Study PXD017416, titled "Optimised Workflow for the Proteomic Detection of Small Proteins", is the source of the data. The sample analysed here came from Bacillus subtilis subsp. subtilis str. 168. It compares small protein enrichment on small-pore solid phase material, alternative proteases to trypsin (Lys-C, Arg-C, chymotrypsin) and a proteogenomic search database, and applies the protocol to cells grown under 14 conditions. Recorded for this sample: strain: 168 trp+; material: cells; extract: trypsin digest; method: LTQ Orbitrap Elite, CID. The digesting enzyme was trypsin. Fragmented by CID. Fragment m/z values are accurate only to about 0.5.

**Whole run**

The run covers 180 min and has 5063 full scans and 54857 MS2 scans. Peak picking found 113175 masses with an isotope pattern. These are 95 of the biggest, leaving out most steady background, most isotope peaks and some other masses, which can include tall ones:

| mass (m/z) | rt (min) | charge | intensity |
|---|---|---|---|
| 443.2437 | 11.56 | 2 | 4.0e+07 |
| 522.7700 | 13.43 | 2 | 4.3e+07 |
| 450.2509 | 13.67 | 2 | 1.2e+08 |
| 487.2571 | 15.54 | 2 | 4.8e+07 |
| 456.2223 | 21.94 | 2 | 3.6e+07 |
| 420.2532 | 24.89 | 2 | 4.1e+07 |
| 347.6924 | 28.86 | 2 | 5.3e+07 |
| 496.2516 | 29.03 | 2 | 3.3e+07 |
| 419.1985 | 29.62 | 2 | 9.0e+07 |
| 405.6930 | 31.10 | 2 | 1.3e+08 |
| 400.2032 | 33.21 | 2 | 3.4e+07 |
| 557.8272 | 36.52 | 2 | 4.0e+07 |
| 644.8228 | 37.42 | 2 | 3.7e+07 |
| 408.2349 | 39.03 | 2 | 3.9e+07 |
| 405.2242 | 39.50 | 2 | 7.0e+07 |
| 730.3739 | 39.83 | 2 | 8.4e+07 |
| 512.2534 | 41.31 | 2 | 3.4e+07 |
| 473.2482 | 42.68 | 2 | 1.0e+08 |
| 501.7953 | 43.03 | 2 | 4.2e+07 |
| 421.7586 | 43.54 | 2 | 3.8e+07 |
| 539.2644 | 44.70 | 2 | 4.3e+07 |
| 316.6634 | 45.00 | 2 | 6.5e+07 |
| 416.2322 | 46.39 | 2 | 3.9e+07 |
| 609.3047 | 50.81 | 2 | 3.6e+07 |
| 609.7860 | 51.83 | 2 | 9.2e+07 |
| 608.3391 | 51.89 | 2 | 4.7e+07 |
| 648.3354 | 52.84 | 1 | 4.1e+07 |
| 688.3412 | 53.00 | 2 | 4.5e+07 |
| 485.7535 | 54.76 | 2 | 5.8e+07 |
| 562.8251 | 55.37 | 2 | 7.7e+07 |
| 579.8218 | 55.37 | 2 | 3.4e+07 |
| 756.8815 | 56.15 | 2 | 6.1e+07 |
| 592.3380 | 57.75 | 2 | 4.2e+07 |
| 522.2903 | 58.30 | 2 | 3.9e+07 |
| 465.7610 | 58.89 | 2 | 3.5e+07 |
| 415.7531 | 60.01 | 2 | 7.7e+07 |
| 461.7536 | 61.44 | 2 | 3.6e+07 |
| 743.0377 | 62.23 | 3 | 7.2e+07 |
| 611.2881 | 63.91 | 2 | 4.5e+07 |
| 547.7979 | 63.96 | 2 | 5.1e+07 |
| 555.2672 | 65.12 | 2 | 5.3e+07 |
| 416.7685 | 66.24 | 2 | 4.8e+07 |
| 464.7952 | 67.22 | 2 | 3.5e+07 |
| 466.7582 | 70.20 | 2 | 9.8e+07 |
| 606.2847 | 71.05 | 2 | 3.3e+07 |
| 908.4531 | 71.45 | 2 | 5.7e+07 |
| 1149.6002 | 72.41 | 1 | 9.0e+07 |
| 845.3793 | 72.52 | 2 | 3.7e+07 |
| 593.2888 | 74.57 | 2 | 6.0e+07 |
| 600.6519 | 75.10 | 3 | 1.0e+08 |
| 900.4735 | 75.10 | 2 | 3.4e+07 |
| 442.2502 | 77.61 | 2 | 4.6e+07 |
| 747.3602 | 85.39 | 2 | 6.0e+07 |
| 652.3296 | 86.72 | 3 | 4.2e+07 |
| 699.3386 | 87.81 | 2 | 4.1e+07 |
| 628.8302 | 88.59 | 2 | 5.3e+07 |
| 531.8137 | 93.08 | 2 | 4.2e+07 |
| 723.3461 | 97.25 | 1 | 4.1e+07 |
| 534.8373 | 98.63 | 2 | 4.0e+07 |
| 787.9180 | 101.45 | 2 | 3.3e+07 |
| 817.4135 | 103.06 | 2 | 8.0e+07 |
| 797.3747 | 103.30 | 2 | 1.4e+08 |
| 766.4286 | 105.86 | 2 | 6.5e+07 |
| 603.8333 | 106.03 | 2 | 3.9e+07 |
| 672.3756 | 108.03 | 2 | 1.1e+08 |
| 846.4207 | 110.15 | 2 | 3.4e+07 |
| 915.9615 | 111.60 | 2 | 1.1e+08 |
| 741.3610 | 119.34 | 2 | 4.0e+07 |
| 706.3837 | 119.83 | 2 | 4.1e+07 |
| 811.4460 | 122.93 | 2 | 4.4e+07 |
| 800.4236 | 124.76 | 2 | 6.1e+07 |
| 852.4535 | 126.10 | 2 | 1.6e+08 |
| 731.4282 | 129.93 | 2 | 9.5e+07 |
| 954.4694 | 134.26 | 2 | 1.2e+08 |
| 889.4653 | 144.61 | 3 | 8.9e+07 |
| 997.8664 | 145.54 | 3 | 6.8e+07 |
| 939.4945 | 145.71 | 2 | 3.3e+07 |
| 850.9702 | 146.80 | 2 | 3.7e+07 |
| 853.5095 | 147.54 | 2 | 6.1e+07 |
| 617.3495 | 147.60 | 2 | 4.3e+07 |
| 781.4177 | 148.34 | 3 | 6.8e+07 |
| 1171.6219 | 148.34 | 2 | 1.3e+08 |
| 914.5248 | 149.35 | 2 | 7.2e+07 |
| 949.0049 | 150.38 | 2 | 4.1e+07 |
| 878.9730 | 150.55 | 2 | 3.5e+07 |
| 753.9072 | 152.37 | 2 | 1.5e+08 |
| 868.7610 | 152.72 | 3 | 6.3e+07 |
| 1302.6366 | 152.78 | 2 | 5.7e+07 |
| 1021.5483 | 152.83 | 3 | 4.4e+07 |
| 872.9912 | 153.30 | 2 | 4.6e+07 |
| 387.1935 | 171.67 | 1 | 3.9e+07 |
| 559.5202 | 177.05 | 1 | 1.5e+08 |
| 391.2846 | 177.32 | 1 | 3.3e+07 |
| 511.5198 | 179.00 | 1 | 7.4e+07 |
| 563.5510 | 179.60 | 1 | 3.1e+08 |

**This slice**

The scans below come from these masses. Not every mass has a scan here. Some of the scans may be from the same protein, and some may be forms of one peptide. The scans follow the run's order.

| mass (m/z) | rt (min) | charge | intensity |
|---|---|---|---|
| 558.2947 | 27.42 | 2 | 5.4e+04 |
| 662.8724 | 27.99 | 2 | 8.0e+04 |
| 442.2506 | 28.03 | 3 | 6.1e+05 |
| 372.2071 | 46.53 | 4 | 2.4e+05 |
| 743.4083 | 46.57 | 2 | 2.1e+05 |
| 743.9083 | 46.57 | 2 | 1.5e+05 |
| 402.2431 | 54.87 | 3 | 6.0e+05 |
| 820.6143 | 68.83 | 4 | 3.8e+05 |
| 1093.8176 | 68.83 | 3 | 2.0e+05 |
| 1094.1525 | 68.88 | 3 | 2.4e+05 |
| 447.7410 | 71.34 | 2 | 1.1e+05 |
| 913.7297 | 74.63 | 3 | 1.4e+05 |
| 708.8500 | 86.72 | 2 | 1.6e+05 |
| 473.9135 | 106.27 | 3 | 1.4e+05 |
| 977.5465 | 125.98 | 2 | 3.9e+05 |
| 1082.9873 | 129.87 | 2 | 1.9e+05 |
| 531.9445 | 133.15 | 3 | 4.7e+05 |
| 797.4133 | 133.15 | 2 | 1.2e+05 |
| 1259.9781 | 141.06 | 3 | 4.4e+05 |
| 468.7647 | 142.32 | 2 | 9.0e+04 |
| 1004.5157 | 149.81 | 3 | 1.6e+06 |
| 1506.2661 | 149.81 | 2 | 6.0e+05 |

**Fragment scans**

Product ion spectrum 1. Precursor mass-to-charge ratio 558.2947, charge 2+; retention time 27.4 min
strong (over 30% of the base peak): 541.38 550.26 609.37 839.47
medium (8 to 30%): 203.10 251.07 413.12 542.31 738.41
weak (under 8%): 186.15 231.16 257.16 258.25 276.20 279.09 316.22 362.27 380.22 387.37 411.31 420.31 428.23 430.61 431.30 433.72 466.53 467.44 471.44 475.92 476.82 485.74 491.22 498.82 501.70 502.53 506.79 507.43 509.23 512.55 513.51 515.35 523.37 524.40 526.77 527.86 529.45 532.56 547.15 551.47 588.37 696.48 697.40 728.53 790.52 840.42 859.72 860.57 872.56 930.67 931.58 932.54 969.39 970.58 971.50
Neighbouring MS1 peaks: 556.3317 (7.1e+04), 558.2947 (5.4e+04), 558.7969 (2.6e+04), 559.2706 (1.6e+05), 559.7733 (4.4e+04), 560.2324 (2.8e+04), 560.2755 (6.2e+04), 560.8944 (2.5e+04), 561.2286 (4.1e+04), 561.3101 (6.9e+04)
Identified fragments: 550.26 is p-NH3++ | 420.31 is b4 | 696.48 is y5 | 186.15 is b2 | 257.16 is b3 | 276.20 is y2
Proposed peptides:
1. NAAYH(+57.02)IIEK (favoured, 65%)
From: L-lactate dehydrogenase (ldh, P13714), if the peptide is right

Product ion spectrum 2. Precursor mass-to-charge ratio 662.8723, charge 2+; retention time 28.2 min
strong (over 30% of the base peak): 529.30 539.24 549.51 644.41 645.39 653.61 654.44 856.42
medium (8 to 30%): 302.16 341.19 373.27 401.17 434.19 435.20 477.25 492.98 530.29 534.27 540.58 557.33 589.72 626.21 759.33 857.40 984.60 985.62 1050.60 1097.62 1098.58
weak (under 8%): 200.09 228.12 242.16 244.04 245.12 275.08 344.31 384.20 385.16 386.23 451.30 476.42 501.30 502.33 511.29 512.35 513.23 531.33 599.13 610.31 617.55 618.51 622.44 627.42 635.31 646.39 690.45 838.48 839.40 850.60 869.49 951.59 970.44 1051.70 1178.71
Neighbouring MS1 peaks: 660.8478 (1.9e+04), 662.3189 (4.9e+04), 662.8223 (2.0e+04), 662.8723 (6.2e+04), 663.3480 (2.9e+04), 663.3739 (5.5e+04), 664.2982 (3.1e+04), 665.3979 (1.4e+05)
Identified fragments: 856.42 is y7 | 653.61 is p-H2O++ | 549.51 is y9++ | 857.40 is y7 iso1 | 984.60 is y8 | 1097.62 is y9 | 341.19 is b3 | 1050.60 is b9 | 1098.58 is y9 iso1 | 759.33 is y6 | 985.62 is y8 iso1 | 492.98 is y8++ | 200.09 is a2 | 228.12 is b2 | 839.40 is y7-NH3 | 850.60 is b7 | 622.44 is y5 | 1051.70 is b9 iso1 | 1178.71 is b10 | 838.48 is y7-H2O | 275.08 is y2 | 451.30 is b4-H2O
Proposed peptides:
1. NILKPHFAEQK (secure, 99%)
From: L-lactate dehydrogenase (ldh, P13714)

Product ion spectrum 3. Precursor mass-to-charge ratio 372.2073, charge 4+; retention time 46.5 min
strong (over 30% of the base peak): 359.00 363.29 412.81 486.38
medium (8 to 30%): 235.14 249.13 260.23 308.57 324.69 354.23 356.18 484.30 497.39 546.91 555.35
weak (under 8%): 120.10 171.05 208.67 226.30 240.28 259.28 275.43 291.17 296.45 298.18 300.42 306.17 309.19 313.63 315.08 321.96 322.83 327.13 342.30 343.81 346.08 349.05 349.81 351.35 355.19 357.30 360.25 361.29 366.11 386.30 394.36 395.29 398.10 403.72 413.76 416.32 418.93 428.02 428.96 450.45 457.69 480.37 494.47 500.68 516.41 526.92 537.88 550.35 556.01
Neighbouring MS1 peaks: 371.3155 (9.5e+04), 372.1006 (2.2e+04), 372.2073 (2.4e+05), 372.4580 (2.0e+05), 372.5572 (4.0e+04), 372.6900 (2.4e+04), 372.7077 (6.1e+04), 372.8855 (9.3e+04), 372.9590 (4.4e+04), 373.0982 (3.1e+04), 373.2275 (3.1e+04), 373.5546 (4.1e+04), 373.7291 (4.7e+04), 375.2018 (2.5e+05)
Identified fragments: 486.38 is y9++ | 412.81 is y8++ | 359.00 is a3 or y3 | 356.18 is y7++ | 555.35 is b10-H2O++ | 260.23 is y2 | 324.69 is y9+++ | 416.32 is y4 | 120.10 is immonium F
Proposed peptides:
1. EKEQFLHSAGVLK (secure, 98%)
From: L-lactate dehydrogenase (ldh, P13714)

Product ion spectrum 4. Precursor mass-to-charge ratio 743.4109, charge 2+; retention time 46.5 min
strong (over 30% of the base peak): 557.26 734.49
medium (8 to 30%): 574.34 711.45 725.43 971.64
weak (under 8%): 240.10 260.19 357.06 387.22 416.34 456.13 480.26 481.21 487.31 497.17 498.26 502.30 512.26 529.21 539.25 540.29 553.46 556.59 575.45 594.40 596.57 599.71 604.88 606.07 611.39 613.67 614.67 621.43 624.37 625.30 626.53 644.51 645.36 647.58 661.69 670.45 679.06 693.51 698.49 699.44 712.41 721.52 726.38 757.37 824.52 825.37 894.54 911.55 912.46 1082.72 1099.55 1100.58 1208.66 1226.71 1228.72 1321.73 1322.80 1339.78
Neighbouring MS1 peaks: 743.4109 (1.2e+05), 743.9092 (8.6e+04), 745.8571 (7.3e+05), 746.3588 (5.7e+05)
Identified fragments: 734.49 is p-H2O++ | 557.26 is y6-NH3 | 711.45 is y7 | 574.34 is y6 | 971.64 is y9 | 824.52 is y8 | 679.06 is y12++ | 912.46 is b7 | 894.54 is b7-H2O | 712.41 is y7 iso1 | 1228.72 is y11 | 498.26 is b4-NH3 | 1208.66 is b11-H2O | 1321.73 is b12-H2O | 1226.71 is b11 | 757.37 is b6-H2O | 387.22 is b3 | 416.34 is y4 | 693.51 is y7-H2O | 240.10 is b2-H2O | 575.45 is y6 iso1 | 825.37 is y8 iso1 | 260.19 is y2 | 497.17 is b4-H2O
Proposed peptides:
1. EKEQFLHSAGVLK (probable, 90%)
From: L-lactate dehydrogenase (ldh, P13714)

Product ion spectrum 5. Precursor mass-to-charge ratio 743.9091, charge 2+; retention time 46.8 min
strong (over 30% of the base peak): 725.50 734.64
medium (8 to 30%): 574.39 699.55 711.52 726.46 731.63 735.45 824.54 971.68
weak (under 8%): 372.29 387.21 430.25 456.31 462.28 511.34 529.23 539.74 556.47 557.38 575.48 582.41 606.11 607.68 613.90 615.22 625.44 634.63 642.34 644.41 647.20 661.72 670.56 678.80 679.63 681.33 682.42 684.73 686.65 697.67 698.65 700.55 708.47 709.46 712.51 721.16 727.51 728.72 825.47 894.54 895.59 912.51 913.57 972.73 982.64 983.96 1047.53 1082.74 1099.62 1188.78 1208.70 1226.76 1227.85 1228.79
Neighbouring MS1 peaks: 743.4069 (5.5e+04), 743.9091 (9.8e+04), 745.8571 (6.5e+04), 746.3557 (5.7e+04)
Identified fragments: 734.64 is p-H2O++ | 711.52 is y7 | 971.68 is y9 | 824.54 is y8 | 574.39 is y6 | 557.38 is y6-NH3 | 1228.79 is y11 | 1226.76 is b11 | 387.21 is b3 | 972.73 is y9 iso1 | 712.51 is y7 iso1 | 894.54 is b7-H2O | 644.41 is b5-H2O | 825.47 is y8 iso1 | 1208.70 is b11-H2O | 982.64 is b8-NH3 | 556.47 is y6-H2O | 575.48 is y6 iso1 | 1227.85 is b11 iso1 | 912.51 is b7 | 1082.74 is y10-NH3
Proposed peptides:
1. EKEQFLHSAGVLK as its M+1 isotope (secure, 99%)
From: L-lactate dehydrogenase (ldh, P13714)

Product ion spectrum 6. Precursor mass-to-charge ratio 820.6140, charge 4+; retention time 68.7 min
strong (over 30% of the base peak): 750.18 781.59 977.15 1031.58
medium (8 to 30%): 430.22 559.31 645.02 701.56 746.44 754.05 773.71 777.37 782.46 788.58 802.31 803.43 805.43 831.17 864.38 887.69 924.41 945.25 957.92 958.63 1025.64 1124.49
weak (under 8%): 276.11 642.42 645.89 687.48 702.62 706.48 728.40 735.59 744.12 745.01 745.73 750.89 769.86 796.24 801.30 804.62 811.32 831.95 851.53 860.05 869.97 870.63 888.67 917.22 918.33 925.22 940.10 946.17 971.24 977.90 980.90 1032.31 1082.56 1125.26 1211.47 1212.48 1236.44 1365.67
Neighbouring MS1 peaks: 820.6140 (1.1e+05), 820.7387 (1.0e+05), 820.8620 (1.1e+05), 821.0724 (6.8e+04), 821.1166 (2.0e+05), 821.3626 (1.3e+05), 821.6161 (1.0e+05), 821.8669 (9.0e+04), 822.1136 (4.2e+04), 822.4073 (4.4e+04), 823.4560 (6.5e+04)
Identified fragments: 1031.58 is y27+++ | 781.59 is y14++ | 977.15 is y26+++ | 701.56 is y13++ | 924.41 is y24+++ | 559.31 is y5 | 645.02 is y12++ | 831.17 is y15++ | 945.25 is y17++ | 754.05 is b13++ | 788.58 is y21+++ | 887.69 is y16++ | 802.31 is b7 | 957.92 is y25+++ | 917.22 is b8 | 860.05 is b15++ | 687.48 is y6 | 918.33 is b8 iso1 | 276.11 is y2
Proposed peptides:
1. TSYGTYEDC(+57.02)KDADIVC(+57.02)IC(+57.02)AGANQKPGETR (secure, 99%)
From: L-lactate dehydrogenase (ldh, P13714)

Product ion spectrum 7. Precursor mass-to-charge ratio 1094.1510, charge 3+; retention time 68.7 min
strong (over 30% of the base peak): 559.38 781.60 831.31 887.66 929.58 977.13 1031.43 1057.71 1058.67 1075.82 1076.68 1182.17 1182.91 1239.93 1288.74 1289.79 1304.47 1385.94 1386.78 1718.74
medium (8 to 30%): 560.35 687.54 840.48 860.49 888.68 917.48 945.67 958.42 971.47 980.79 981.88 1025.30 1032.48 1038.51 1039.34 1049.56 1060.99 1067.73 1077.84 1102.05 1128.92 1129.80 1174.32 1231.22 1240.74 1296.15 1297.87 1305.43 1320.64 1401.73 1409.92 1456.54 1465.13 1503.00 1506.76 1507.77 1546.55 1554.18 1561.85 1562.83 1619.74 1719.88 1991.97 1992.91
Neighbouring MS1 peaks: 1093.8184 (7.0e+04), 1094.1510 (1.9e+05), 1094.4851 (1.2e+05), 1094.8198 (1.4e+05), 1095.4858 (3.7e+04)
Identified fragments: 1031.43 is y27+++ | 559.38 is y5 | 1304.47 is y23++ | 1076.68 is b18++ | 1239.93 is y22++ | 977.13 is y26+++ | 1288.74 is y12 | 1057.71 is y10 | 887.66 is y16++ | 781.60 is y14++ | 831.31 is y15++ | 1385.94 is y24++ | 1182.17 is y21++ | 929.58 is y8 | 1289.79 is y12 iso1 | 1718.74 is b15 | 1058.67 is y10 iso1 | 1506.76 is b13 | 1503.00 is b27++ | 1320.64 is b11 | 1465.13 is y26++ | 1619.74 is b14 | 1102.05 is y20++ | 687.54 is y6 | 1507.77 is b13 iso1 | 1409.92 is b25++ | 1562.83 is y14 iso1 | 1561.85 is y14 | 980.79 is y18++ | 560.35 is y5 iso1 | 1546.55 is y27++ | 917.48 is b8 | 1992.91 is b17 iso1 | 1991.97 is b17 | 1719.88 is b15 iso1 | 1401.73 is y13 | 1067.73 is b18-H2O++
Proposed peptides:
1. TSYGTYEDC(+57.02)KDADIVC(+57.02)IC(+57.02)AGANQKPGETR as its M+1 isotope (secure, 98%)
From: L-lactate dehydrogenase (ldh, P13714)

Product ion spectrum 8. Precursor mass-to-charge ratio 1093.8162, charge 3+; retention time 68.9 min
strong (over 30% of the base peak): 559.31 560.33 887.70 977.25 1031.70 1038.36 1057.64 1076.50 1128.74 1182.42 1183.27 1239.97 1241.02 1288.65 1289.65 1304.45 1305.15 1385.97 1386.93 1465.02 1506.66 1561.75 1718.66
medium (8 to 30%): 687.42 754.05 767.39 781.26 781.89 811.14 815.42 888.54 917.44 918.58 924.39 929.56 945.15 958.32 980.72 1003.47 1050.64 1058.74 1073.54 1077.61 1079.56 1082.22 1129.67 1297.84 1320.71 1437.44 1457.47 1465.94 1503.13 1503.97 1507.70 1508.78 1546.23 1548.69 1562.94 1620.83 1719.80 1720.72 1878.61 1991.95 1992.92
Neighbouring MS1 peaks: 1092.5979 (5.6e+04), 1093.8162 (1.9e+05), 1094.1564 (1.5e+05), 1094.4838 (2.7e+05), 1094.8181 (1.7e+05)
The same neutral mass as scan 6, in a different charge state and at about the same time. Recurring here: scan 6's b13++, y5, y6, y14++, y16++, y17++, y24+++ and y26+++.
Identified fragments: 559.31 is y5 | 1182.42 is y21++ | 1239.97 is y22++ | 1385.97 is y24++ | 1304.45 is y23++ | 887.70 is y16++ | 1465.02 is y26++ | 1038.36 is y19++ | 1128.74 is y11 | 1561.75 is y14 | 1288.65 is y12 | 1718.66 is b15 | 1057.64 is y10 | 1289.65 is y12 iso1 | 560.33 is y5 iso1 | 1506.66 is b13 | 1076.50 is b18++ | 977.25 is y26+++ | 1058.74 is y10 iso1 | 1507.70 is b13 iso1 | 917.44 is b8 | 929.56 is y8 | 1320.71 is b11 | 754.05 is b13++ | 1546.23 is y27++ | 815.42 is y7 | 924.39 is y24+++ | 1129.67 is y11 iso1 | 1503.13 is b27++ | 1719.80 is b15 iso1 | 687.42 is y6 | 980.72 is y18++ | 945.15 is y17++ | 1991.95 is b17 | 1562.94 is y14 iso1 | 918.58 is b8 iso1 | 1992.92 is b17 iso1 | 781.26 is y14++
Proposed peptides:
1. TSYGTYEDC(+57.02)KDADIVC(+57.02)IC(+57.02)AGANQKPGETR (secure, 99%)
From: L-lactate dehydrogenase (ldh, P13714)

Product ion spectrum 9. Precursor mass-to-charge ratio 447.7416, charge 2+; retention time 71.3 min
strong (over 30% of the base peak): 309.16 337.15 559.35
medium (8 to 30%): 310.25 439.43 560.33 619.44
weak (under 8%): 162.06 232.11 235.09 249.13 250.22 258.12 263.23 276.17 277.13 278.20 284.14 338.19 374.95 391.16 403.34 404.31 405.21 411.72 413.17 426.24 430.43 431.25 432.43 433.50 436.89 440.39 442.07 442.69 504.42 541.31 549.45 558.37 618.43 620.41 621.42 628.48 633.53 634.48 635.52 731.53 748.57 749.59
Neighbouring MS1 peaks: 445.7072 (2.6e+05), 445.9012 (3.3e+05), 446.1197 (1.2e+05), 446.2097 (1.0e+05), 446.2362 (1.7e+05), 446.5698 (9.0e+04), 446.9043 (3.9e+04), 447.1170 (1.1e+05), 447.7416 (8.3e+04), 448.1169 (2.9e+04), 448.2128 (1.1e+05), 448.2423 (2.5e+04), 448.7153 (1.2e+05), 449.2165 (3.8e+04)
Identified fragments: 618.43 is y5 | 748.57 is b6 | 249.13 is a2 | 749.59 is b6 iso1
Proposed peptides:
1. FENLLMK (probable, 90%)
From: Polyketide biosynthesis 3-hydroxy-3-methylglutaryl-ACP synthase PksG (pksG, P40830)

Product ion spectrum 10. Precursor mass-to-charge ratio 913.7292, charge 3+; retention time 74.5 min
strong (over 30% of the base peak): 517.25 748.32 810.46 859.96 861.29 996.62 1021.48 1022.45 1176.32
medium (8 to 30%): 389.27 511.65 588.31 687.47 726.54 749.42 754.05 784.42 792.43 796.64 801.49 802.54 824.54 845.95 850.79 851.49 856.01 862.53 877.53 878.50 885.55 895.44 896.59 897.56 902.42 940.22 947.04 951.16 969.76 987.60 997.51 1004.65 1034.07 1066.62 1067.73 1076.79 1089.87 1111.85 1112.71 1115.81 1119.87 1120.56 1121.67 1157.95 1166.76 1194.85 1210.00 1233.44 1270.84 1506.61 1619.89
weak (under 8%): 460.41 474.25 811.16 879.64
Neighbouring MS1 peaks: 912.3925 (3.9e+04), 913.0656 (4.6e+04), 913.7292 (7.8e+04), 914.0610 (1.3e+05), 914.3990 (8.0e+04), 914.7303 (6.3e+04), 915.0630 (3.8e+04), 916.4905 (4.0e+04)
Compared with scan 8, this peptide measures about 540.26 Da lighter. Recurring here: that scan's b13, b13++ and b18++. Shifted by that mass: scan 8's y8 to 389.27 (y3 here), y10 to 517.25 (y5 here), y11 to 588.31 (y6 here), y12 to 748.32 (y7 here), y14 to 1021.48 (y9 here).
Identified fragments: 1021.48 is y9 | 748.32 is y7 | 861.29 is y8 | 1022.45 is y9 iso1 | 859.96 is b15++ | 996.62 is b17++ | 810.46 is b14++ | 1176.32 is b21++ | 517.25 is y5 | 1120.56 is y10 | 754.05 is b13++ | 1115.81 is y19++ | 1194.85 is y21++ | 588.31 is y6 | 389.27 is y3 | 1233.44 is b22++ or y11 | 749.42 is y7 iso1 | 1034.07 is y18++ | 801.49 is b14-H2O++ | 1121.67 is y10 iso1 | 940.22 is b16++ | 987.60 is b17-H2O++ | 1076.79 is b18++ | 687.47 is b12-H2O++ | 1111.85 is b19++ | 969.76 is y17++ | 1506.61 is b13 | 460.41 is y4
Proposed peptides:
1. TSYGTYEDC(+57.02)KDADIVC(+57.02)IC(+57.02)AGANQK (secure, 99%)
From: L-lactate dehydrogenase (ldh, P13714)

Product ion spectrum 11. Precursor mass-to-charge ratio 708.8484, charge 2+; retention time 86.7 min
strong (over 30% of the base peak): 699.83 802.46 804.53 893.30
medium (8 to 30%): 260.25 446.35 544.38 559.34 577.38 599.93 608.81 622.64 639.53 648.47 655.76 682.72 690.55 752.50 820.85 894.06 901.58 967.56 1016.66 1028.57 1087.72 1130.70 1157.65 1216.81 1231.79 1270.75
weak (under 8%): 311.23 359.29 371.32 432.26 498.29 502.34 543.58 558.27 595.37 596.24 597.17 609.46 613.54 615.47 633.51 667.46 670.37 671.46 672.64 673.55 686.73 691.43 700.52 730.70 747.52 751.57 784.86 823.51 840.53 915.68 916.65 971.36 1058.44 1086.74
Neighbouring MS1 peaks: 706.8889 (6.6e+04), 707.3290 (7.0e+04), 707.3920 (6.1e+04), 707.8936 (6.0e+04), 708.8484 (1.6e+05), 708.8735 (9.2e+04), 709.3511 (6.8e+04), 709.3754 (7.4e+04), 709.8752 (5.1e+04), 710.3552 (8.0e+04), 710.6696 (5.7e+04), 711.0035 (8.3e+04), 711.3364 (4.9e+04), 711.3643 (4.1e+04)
Identified fragments: 699.83 is p-H2O++ | 804.53 is y8 | 577.38 is y5 | 648.47 is y6 | 967.56 is y9 | 446.35 is y4 | 559.34 is y5-H2O | 1130.70 is y10 | 1231.79 is y11 | 595.37 is b5-H2O | 432.26 is b4-H2O | 971.36 is b9 | 840.53 is b8 | 1058.44 is b10 | 670.37 is b6 | 747.52 is y7 | 359.29 is y3
Proposed peptides:
1. (+57.02)-GATYYGVAMSLAR (uncertain, 55%)
From: L-lactate dehydrogenase (ldh, P13714), if the peptide is right

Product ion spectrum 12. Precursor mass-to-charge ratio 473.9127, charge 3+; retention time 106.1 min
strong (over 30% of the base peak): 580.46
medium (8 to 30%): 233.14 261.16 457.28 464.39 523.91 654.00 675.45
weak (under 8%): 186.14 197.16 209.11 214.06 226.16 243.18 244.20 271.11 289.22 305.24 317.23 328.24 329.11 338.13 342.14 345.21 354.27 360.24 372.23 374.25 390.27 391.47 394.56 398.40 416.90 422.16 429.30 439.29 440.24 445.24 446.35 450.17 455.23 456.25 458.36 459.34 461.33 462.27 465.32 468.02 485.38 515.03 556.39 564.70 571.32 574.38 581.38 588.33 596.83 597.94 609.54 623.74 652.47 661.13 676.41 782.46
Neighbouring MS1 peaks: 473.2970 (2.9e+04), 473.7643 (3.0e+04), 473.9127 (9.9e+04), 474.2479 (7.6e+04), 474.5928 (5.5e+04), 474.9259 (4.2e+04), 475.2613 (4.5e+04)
Identified fragments: 580.46 is y9++ | 654.00 is y10++ | 261.16 is b2 | 675.45 is y5 | 233.14 is a2 | 523.91 is y8++ | 243.18 is b2-H2O | 676.41 is y5 iso1 | 374.25 is b3 | 416.90 is b7++
Proposed peptides:
1. LFLEEISEFHR (secure, 99%)
From: Polyketide biosynthesis 3-hydroxy-3-methylglutaryl-ACP synthase PksG (pksG, P40830)

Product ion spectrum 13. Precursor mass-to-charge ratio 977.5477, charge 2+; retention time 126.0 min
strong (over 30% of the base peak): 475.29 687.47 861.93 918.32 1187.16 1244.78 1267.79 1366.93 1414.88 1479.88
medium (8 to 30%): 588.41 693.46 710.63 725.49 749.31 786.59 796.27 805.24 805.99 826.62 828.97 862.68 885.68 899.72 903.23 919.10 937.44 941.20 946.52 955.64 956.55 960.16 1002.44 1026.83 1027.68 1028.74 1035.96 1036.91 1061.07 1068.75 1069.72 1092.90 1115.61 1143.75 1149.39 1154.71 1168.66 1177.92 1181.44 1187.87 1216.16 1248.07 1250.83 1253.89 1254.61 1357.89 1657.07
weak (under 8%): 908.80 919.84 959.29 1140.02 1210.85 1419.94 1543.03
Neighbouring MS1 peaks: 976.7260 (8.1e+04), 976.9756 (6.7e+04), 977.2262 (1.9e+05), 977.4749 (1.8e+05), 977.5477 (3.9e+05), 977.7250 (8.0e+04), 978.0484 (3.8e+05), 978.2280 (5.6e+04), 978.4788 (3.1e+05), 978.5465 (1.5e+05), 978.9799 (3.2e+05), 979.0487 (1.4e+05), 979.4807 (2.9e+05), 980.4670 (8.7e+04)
Identified fragments: 1244.78 is y11 | 687.47 is y6 | 1414.88 is y13 | 1267.79 is b12 | 475.29 is y4 | 1479.88 is b14 | 1366.93 is b13 | 588.41 is y5 | 786.59 is y7 | 1143.75 is y10 | 1027.68 is a10 | 828.97 is y15++ | 885.68 is y16++ | 1028.74 is y9 | 1357.89 is y12 | 1657.07 is y15 | 1168.66 is b11 | 899.72 is y8 | 710.63 is b7 | 1250.83 is b12-NH3 | 693.46 is b7-NH3 | 1543.03 is y14
Proposed peptides:
1. ALINQGITDELVVIDVNK (secure, 99%)
From: L-lactate dehydrogenase (ldh, P13714)

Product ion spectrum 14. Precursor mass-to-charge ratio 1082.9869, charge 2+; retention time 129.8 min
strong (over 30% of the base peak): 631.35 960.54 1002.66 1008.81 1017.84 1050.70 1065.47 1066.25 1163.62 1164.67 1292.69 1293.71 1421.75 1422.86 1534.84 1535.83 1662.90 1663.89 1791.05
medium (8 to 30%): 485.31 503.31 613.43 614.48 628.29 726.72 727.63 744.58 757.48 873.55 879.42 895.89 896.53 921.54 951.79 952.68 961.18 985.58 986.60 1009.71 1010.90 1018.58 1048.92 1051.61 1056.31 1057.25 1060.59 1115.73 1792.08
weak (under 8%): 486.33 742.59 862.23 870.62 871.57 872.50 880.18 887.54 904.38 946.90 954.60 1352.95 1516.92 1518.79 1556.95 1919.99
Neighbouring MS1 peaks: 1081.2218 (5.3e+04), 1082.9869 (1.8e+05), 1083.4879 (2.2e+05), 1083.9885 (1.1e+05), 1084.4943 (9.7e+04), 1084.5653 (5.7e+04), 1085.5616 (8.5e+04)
Identified fragments: 1534.84 is b12 | 1163.62 is b9 | 1017.84 is b16++ | 1421.75 is b11 | 1662.90 is b13 | 1292.69 is b10 | 1535.83 is b12 iso1 | 960.54 is b15++ | 1663.89 is b13 iso1 | 1002.66 is y8 | 1164.67 is b9 iso1 | 1791.05 is b14 | 1293.71 is b10 iso1 | 631.35 is y5 | 1422.86 is b11 iso1 | 1050.70 is b8 | 873.55 is y7 | 613.43 is y5-H2O | 503.31 is y4 | 1792.08 is b14 iso1 | 744.58 is y6 | 985.58 is y8-NH3 | 485.31 is y4-H2O | 1115.73 is y9 | 1051.61 is b8 iso1 | 921.54 is b7 | 986.60 is y8-NH3 iso1 | 870.62 is y14-H2O++ | 1919.99 is b15 | 1516.92 is b12-H2O | 904.38 is b7-NH3
Proposed peptides:
1. DYETFHQEIEELQQENL (secure, 99%)
From: Cell cycle protein GpsB (gpsB, P0CI74)

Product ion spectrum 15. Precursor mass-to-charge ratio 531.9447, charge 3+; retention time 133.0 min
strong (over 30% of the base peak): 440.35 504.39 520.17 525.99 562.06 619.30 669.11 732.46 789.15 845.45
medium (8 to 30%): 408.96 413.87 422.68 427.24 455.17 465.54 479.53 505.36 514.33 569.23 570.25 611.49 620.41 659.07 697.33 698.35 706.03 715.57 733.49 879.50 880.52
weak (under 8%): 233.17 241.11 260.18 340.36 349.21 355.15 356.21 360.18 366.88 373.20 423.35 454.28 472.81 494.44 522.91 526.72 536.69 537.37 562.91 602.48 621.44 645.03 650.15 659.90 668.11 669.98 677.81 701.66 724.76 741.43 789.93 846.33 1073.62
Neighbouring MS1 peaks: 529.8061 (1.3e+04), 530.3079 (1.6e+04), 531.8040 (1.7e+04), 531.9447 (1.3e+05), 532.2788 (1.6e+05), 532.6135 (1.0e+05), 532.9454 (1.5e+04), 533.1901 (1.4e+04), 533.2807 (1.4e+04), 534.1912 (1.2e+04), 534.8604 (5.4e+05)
Identified fragments: 525.99 is p-H2O+++ | 619.30 is y5 | 562.06 is y9++ | 504.39 is y4 | 732.46 is y6 | 669.11 is y11++ | 440.35 is y7++ | 569.23 is b5-H2O | 611.49 is y10++ or b10++ | 879.50 is y7 | 697.33 is b6-H2O | 659.07 is b11-H2O++ | 620.41 is y5 iso1 | 715.57 is b12-H2O++ | 422.68 is b7-H2O++ | 479.53 is b8-H2O++ | 880.52 is y7 iso1 | 455.17 is b4-NH3 | 505.36 is y4 iso1 | 355.15 is b3-H2O | 454.28 is b4-H2O | 366.88 is y6++ | 241.11 is b2-NH3 | 260.18 is y2 | 373.20 is b3 | 349.21 is b6-H2O++
Proposed peptides:
1. QEDVDKFLDMIIK (secure, 99%)
From: Cell cycle protein GpsB (gpsB, P0CI74)

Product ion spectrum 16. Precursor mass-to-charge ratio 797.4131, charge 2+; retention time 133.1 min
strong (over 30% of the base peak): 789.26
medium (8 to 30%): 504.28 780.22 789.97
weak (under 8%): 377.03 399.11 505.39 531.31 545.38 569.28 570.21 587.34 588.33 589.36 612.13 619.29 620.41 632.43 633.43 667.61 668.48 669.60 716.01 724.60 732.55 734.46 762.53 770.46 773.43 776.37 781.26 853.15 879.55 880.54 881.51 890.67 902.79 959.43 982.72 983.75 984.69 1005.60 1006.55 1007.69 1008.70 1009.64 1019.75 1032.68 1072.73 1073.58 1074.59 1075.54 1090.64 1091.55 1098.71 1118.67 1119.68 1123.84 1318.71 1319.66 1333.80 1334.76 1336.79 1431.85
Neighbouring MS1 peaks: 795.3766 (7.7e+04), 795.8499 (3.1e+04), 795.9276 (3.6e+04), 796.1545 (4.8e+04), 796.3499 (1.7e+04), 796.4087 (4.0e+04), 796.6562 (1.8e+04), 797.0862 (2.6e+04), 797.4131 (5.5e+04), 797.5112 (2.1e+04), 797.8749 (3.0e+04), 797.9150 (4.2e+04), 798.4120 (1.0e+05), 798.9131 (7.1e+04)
Identified fragments: 789.26 is p-NH3++ | 504.28 is y4 | 1073.58 is b9-NH3
Proposed peptides:
1. QEDVDKFLDMIIK (secure, 99%)
From: Cell cycle protein GpsB (gpsB, P0CI74)

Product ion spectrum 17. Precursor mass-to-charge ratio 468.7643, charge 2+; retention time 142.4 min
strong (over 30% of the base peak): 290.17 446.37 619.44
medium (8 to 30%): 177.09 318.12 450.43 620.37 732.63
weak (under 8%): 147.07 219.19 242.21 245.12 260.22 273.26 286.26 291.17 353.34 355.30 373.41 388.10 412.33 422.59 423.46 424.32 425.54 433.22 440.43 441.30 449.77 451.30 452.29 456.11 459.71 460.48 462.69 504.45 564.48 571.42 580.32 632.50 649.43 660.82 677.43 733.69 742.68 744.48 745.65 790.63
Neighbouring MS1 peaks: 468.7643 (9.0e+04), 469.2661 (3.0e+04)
Relative to scan 15, this peptide measures about 657.30 Da lighter. The peaks in common include scan 15's y2, y4, y5 and y6.
Identified fragments: 619.44 is y5 | 290.17 is a2 | 732.63 is y6 | 177.09 is a1 | 318.12 is b2 | 620.37 is y5 iso1 | 677.43 is b5 | 433.22 is b3 | 504.45 is y4 | 260.22 is y2 | 564.48 is b4 | 355.30 is y3-H2O | 790.63 is b6 | 147.07 is y1 | 733.69 is y6 iso1
Proposed peptides:
1. (+57.02)-FLDMIIK (favoured, 80%)
2. (+57.02)-FIDMLIK (outside chance, 5%)
Leucine and isoleucine cannot be told apart here.
From: Cell cycle protein GpsB (gpsB, P0CI74)

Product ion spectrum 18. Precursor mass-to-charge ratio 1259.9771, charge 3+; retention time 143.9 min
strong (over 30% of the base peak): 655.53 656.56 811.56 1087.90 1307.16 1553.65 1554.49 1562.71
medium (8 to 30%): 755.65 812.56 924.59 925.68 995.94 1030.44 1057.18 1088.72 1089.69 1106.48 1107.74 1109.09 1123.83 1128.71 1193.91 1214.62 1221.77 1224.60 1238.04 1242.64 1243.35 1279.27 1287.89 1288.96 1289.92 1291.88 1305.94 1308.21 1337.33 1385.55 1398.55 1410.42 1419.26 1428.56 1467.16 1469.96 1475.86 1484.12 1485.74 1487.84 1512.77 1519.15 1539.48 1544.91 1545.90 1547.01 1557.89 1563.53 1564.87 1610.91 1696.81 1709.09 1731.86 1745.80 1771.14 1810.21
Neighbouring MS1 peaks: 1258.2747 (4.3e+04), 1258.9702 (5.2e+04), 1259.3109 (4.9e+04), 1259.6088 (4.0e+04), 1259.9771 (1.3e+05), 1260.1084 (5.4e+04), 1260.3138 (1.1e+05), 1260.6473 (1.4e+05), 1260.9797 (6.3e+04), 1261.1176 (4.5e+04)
Identified fragments: 655.53 is y6 | 1562.71 is b29++ | 656.56 is y6 iso1 | 1087.90 is y10 | 811.56 is y8 | 812.56 is y8 iso1 | 1544.91 is y15 | 1287.89 is b24-H2O++ | 924.59 is y9 | 1512.77 is b28++ | 1487.84 is y14 | 1745.80 is b33++ | 925.68 is y9 iso1 | 1610.91 is b30++ | 1771.14 is b16
Proposed peptides:
1. AILHN(+0.98)ENSILTVSTYLDGQYGADDVYIGVPAVVNR (outside chance, 30%)
2. AILHNEN(+0.98)SILTVSTYLDGQYGADDVYIGVPAVVNR (outside chance, 30%)
3. AILHNENSILTVSTYLDGQYGADDVYIGVPAVVNR as its M+1 isotope (outside chance, 15%)
4. AILHNENSILTVSTYLDGQ(+0.98)YGADDVYIGVPAVVNR (outside chance, 10%)
From: L-lactate dehydrogenase (ldh, P13714)

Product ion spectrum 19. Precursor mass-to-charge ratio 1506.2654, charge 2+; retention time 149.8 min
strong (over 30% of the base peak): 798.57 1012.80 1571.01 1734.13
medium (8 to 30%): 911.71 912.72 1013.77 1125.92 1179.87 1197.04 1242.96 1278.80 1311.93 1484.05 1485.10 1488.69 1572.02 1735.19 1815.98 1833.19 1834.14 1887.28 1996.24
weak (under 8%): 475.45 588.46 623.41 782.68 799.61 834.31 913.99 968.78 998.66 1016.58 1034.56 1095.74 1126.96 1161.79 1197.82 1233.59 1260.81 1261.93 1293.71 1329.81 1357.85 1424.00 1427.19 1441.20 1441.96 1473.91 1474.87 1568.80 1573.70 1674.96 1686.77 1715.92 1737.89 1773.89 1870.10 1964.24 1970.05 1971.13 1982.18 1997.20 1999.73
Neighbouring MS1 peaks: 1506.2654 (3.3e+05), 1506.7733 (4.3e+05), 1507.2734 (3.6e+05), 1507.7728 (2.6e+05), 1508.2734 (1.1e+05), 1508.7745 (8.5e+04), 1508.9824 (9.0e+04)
Identified fragments: 798.57 is y8 | 1734.13 is y17 | 1571.01 is y16 | 1012.80 is y10 | 1735.19 is y17 iso1 | 911.71 is y9 | 1833.19 is y18 | 1125.92 is y11 | 1572.02 is y16 iso1 | 1013.77 is y10 iso1 | 1996.24 is y19 | 1197.04 is y12 | 1242.96 is y23++ | 912.72 is y9 iso1 | 1484.05 is y15 | 1311.93 is y13 | 1815.98 is b16 | 1834.14 is y18 iso1 | 1278.80 is b11 | 1179.87 is y12-NH3 or b10 | 799.61 is y8 iso1 | 1997.20 is y19 iso1 | 1982.18 is b18-H2O | 588.46 is y6 | 1016.58 is b9 | 1161.79 is b10-H2O | 1424.00 is b12-H2O | 998.66 is b9-H2O | 1126.96 is y11 iso1 | 1357.85 is y25++ | 475.45 is y5 | 1260.81 is b11-H2O
Proposed peptides:
1. IIAETPEDFYVYSGDDALTLPILSVGGR (secure, 99%)
From: 4-hydroxy-tetrahydrodipicolinate synthase (dapA, Q04796)

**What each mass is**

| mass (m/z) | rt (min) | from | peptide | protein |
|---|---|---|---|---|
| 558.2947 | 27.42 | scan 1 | NAAYH(+57.02)IIEK (uncertain) | ldh, if the peptide is right |
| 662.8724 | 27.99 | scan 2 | NILKPHFAEQK | ldh |
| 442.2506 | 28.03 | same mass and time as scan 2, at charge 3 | NILKPHFAEQK | ldh |
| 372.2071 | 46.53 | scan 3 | EKEQFLHSAGVLK | ldh |
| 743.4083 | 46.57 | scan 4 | EKEQFLHSAGVLK | ldh |
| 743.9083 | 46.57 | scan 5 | EKEQFLHSAGVLK as its M+1 isotope | ldh |
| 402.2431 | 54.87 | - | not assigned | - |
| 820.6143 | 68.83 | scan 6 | TSYGTYEDC(+57.02)KDADIVC(+57.02)IC(+57.02)AGANQKPGETR | ldh |
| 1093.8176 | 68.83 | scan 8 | TSYGTYEDC(+57.02)KDADIVC(+57.02)IC(+57.02)AGANQKPGETR | ldh |
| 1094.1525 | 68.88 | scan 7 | TSYGTYEDC(+57.02)KDADIVC(+57.02)IC(+57.02)AGANQKPGETR as its M+1 isotope | ldh |
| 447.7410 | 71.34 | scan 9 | FENLLMK | pksG |
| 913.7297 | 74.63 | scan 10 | TSYGTYEDC(+57.02)KDADIVC(+57.02)IC(+57.02)AGANQK | ldh |
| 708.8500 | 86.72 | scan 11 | (+57.02)-GATYYGVAMSLAR (uncertain) | ldh, if the peptide is right |
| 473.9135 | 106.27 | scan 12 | LFLEEISEFHR | pksG |
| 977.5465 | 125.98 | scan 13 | ALINQGITDELVVIDVNK | ldh |
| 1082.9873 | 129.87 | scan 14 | DYETFHQEIEELQQENL | gpsB |
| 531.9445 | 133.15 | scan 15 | QEDVDKFLDMIIK | gpsB |
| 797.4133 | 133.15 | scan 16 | QEDVDKFLDMIIK | gpsB |
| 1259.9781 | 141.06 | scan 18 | AILHN(+0.98)ENSILTVSTYLDGQYGADDVYIGVPAVVNR (modification uncertain) | ldh |
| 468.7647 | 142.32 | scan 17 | (+57.02)-FLDMIIK (I or L uncertain) | gpsB |
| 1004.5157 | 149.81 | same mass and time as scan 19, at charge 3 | IIAETPEDFYVYSGDDALTLPILSVGGR | dapA |
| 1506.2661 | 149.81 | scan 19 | IIAETPEDFYVYSGDDALTLPILSVGGR | dapA |

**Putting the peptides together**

- Scans 2, 3, 4, 5, 6, 7, 8, 10, 13 and 18: 6 peptides of L-lactate dehydrogenase (ldh, P13714). These scans cover residues 23-40, 63-91, 246-280 and 295-318 of its 320 residues. Scans 1 and 11 may belong here too.
- Scans 9 and 12: 2 peptides of Polyketide biosynthesis 3-hydroxy-3-methylglutaryl-ACP synthase PksG (pksG, P40830). These scans cover residues 34-40 and 404-414 of its 420 residues.
- Scans 14, 15, 16 and 17: 3 peptides of Cell cycle protein GpsB (gpsB, P0CI74). These scans cover residues 27-56 of its 98 residues.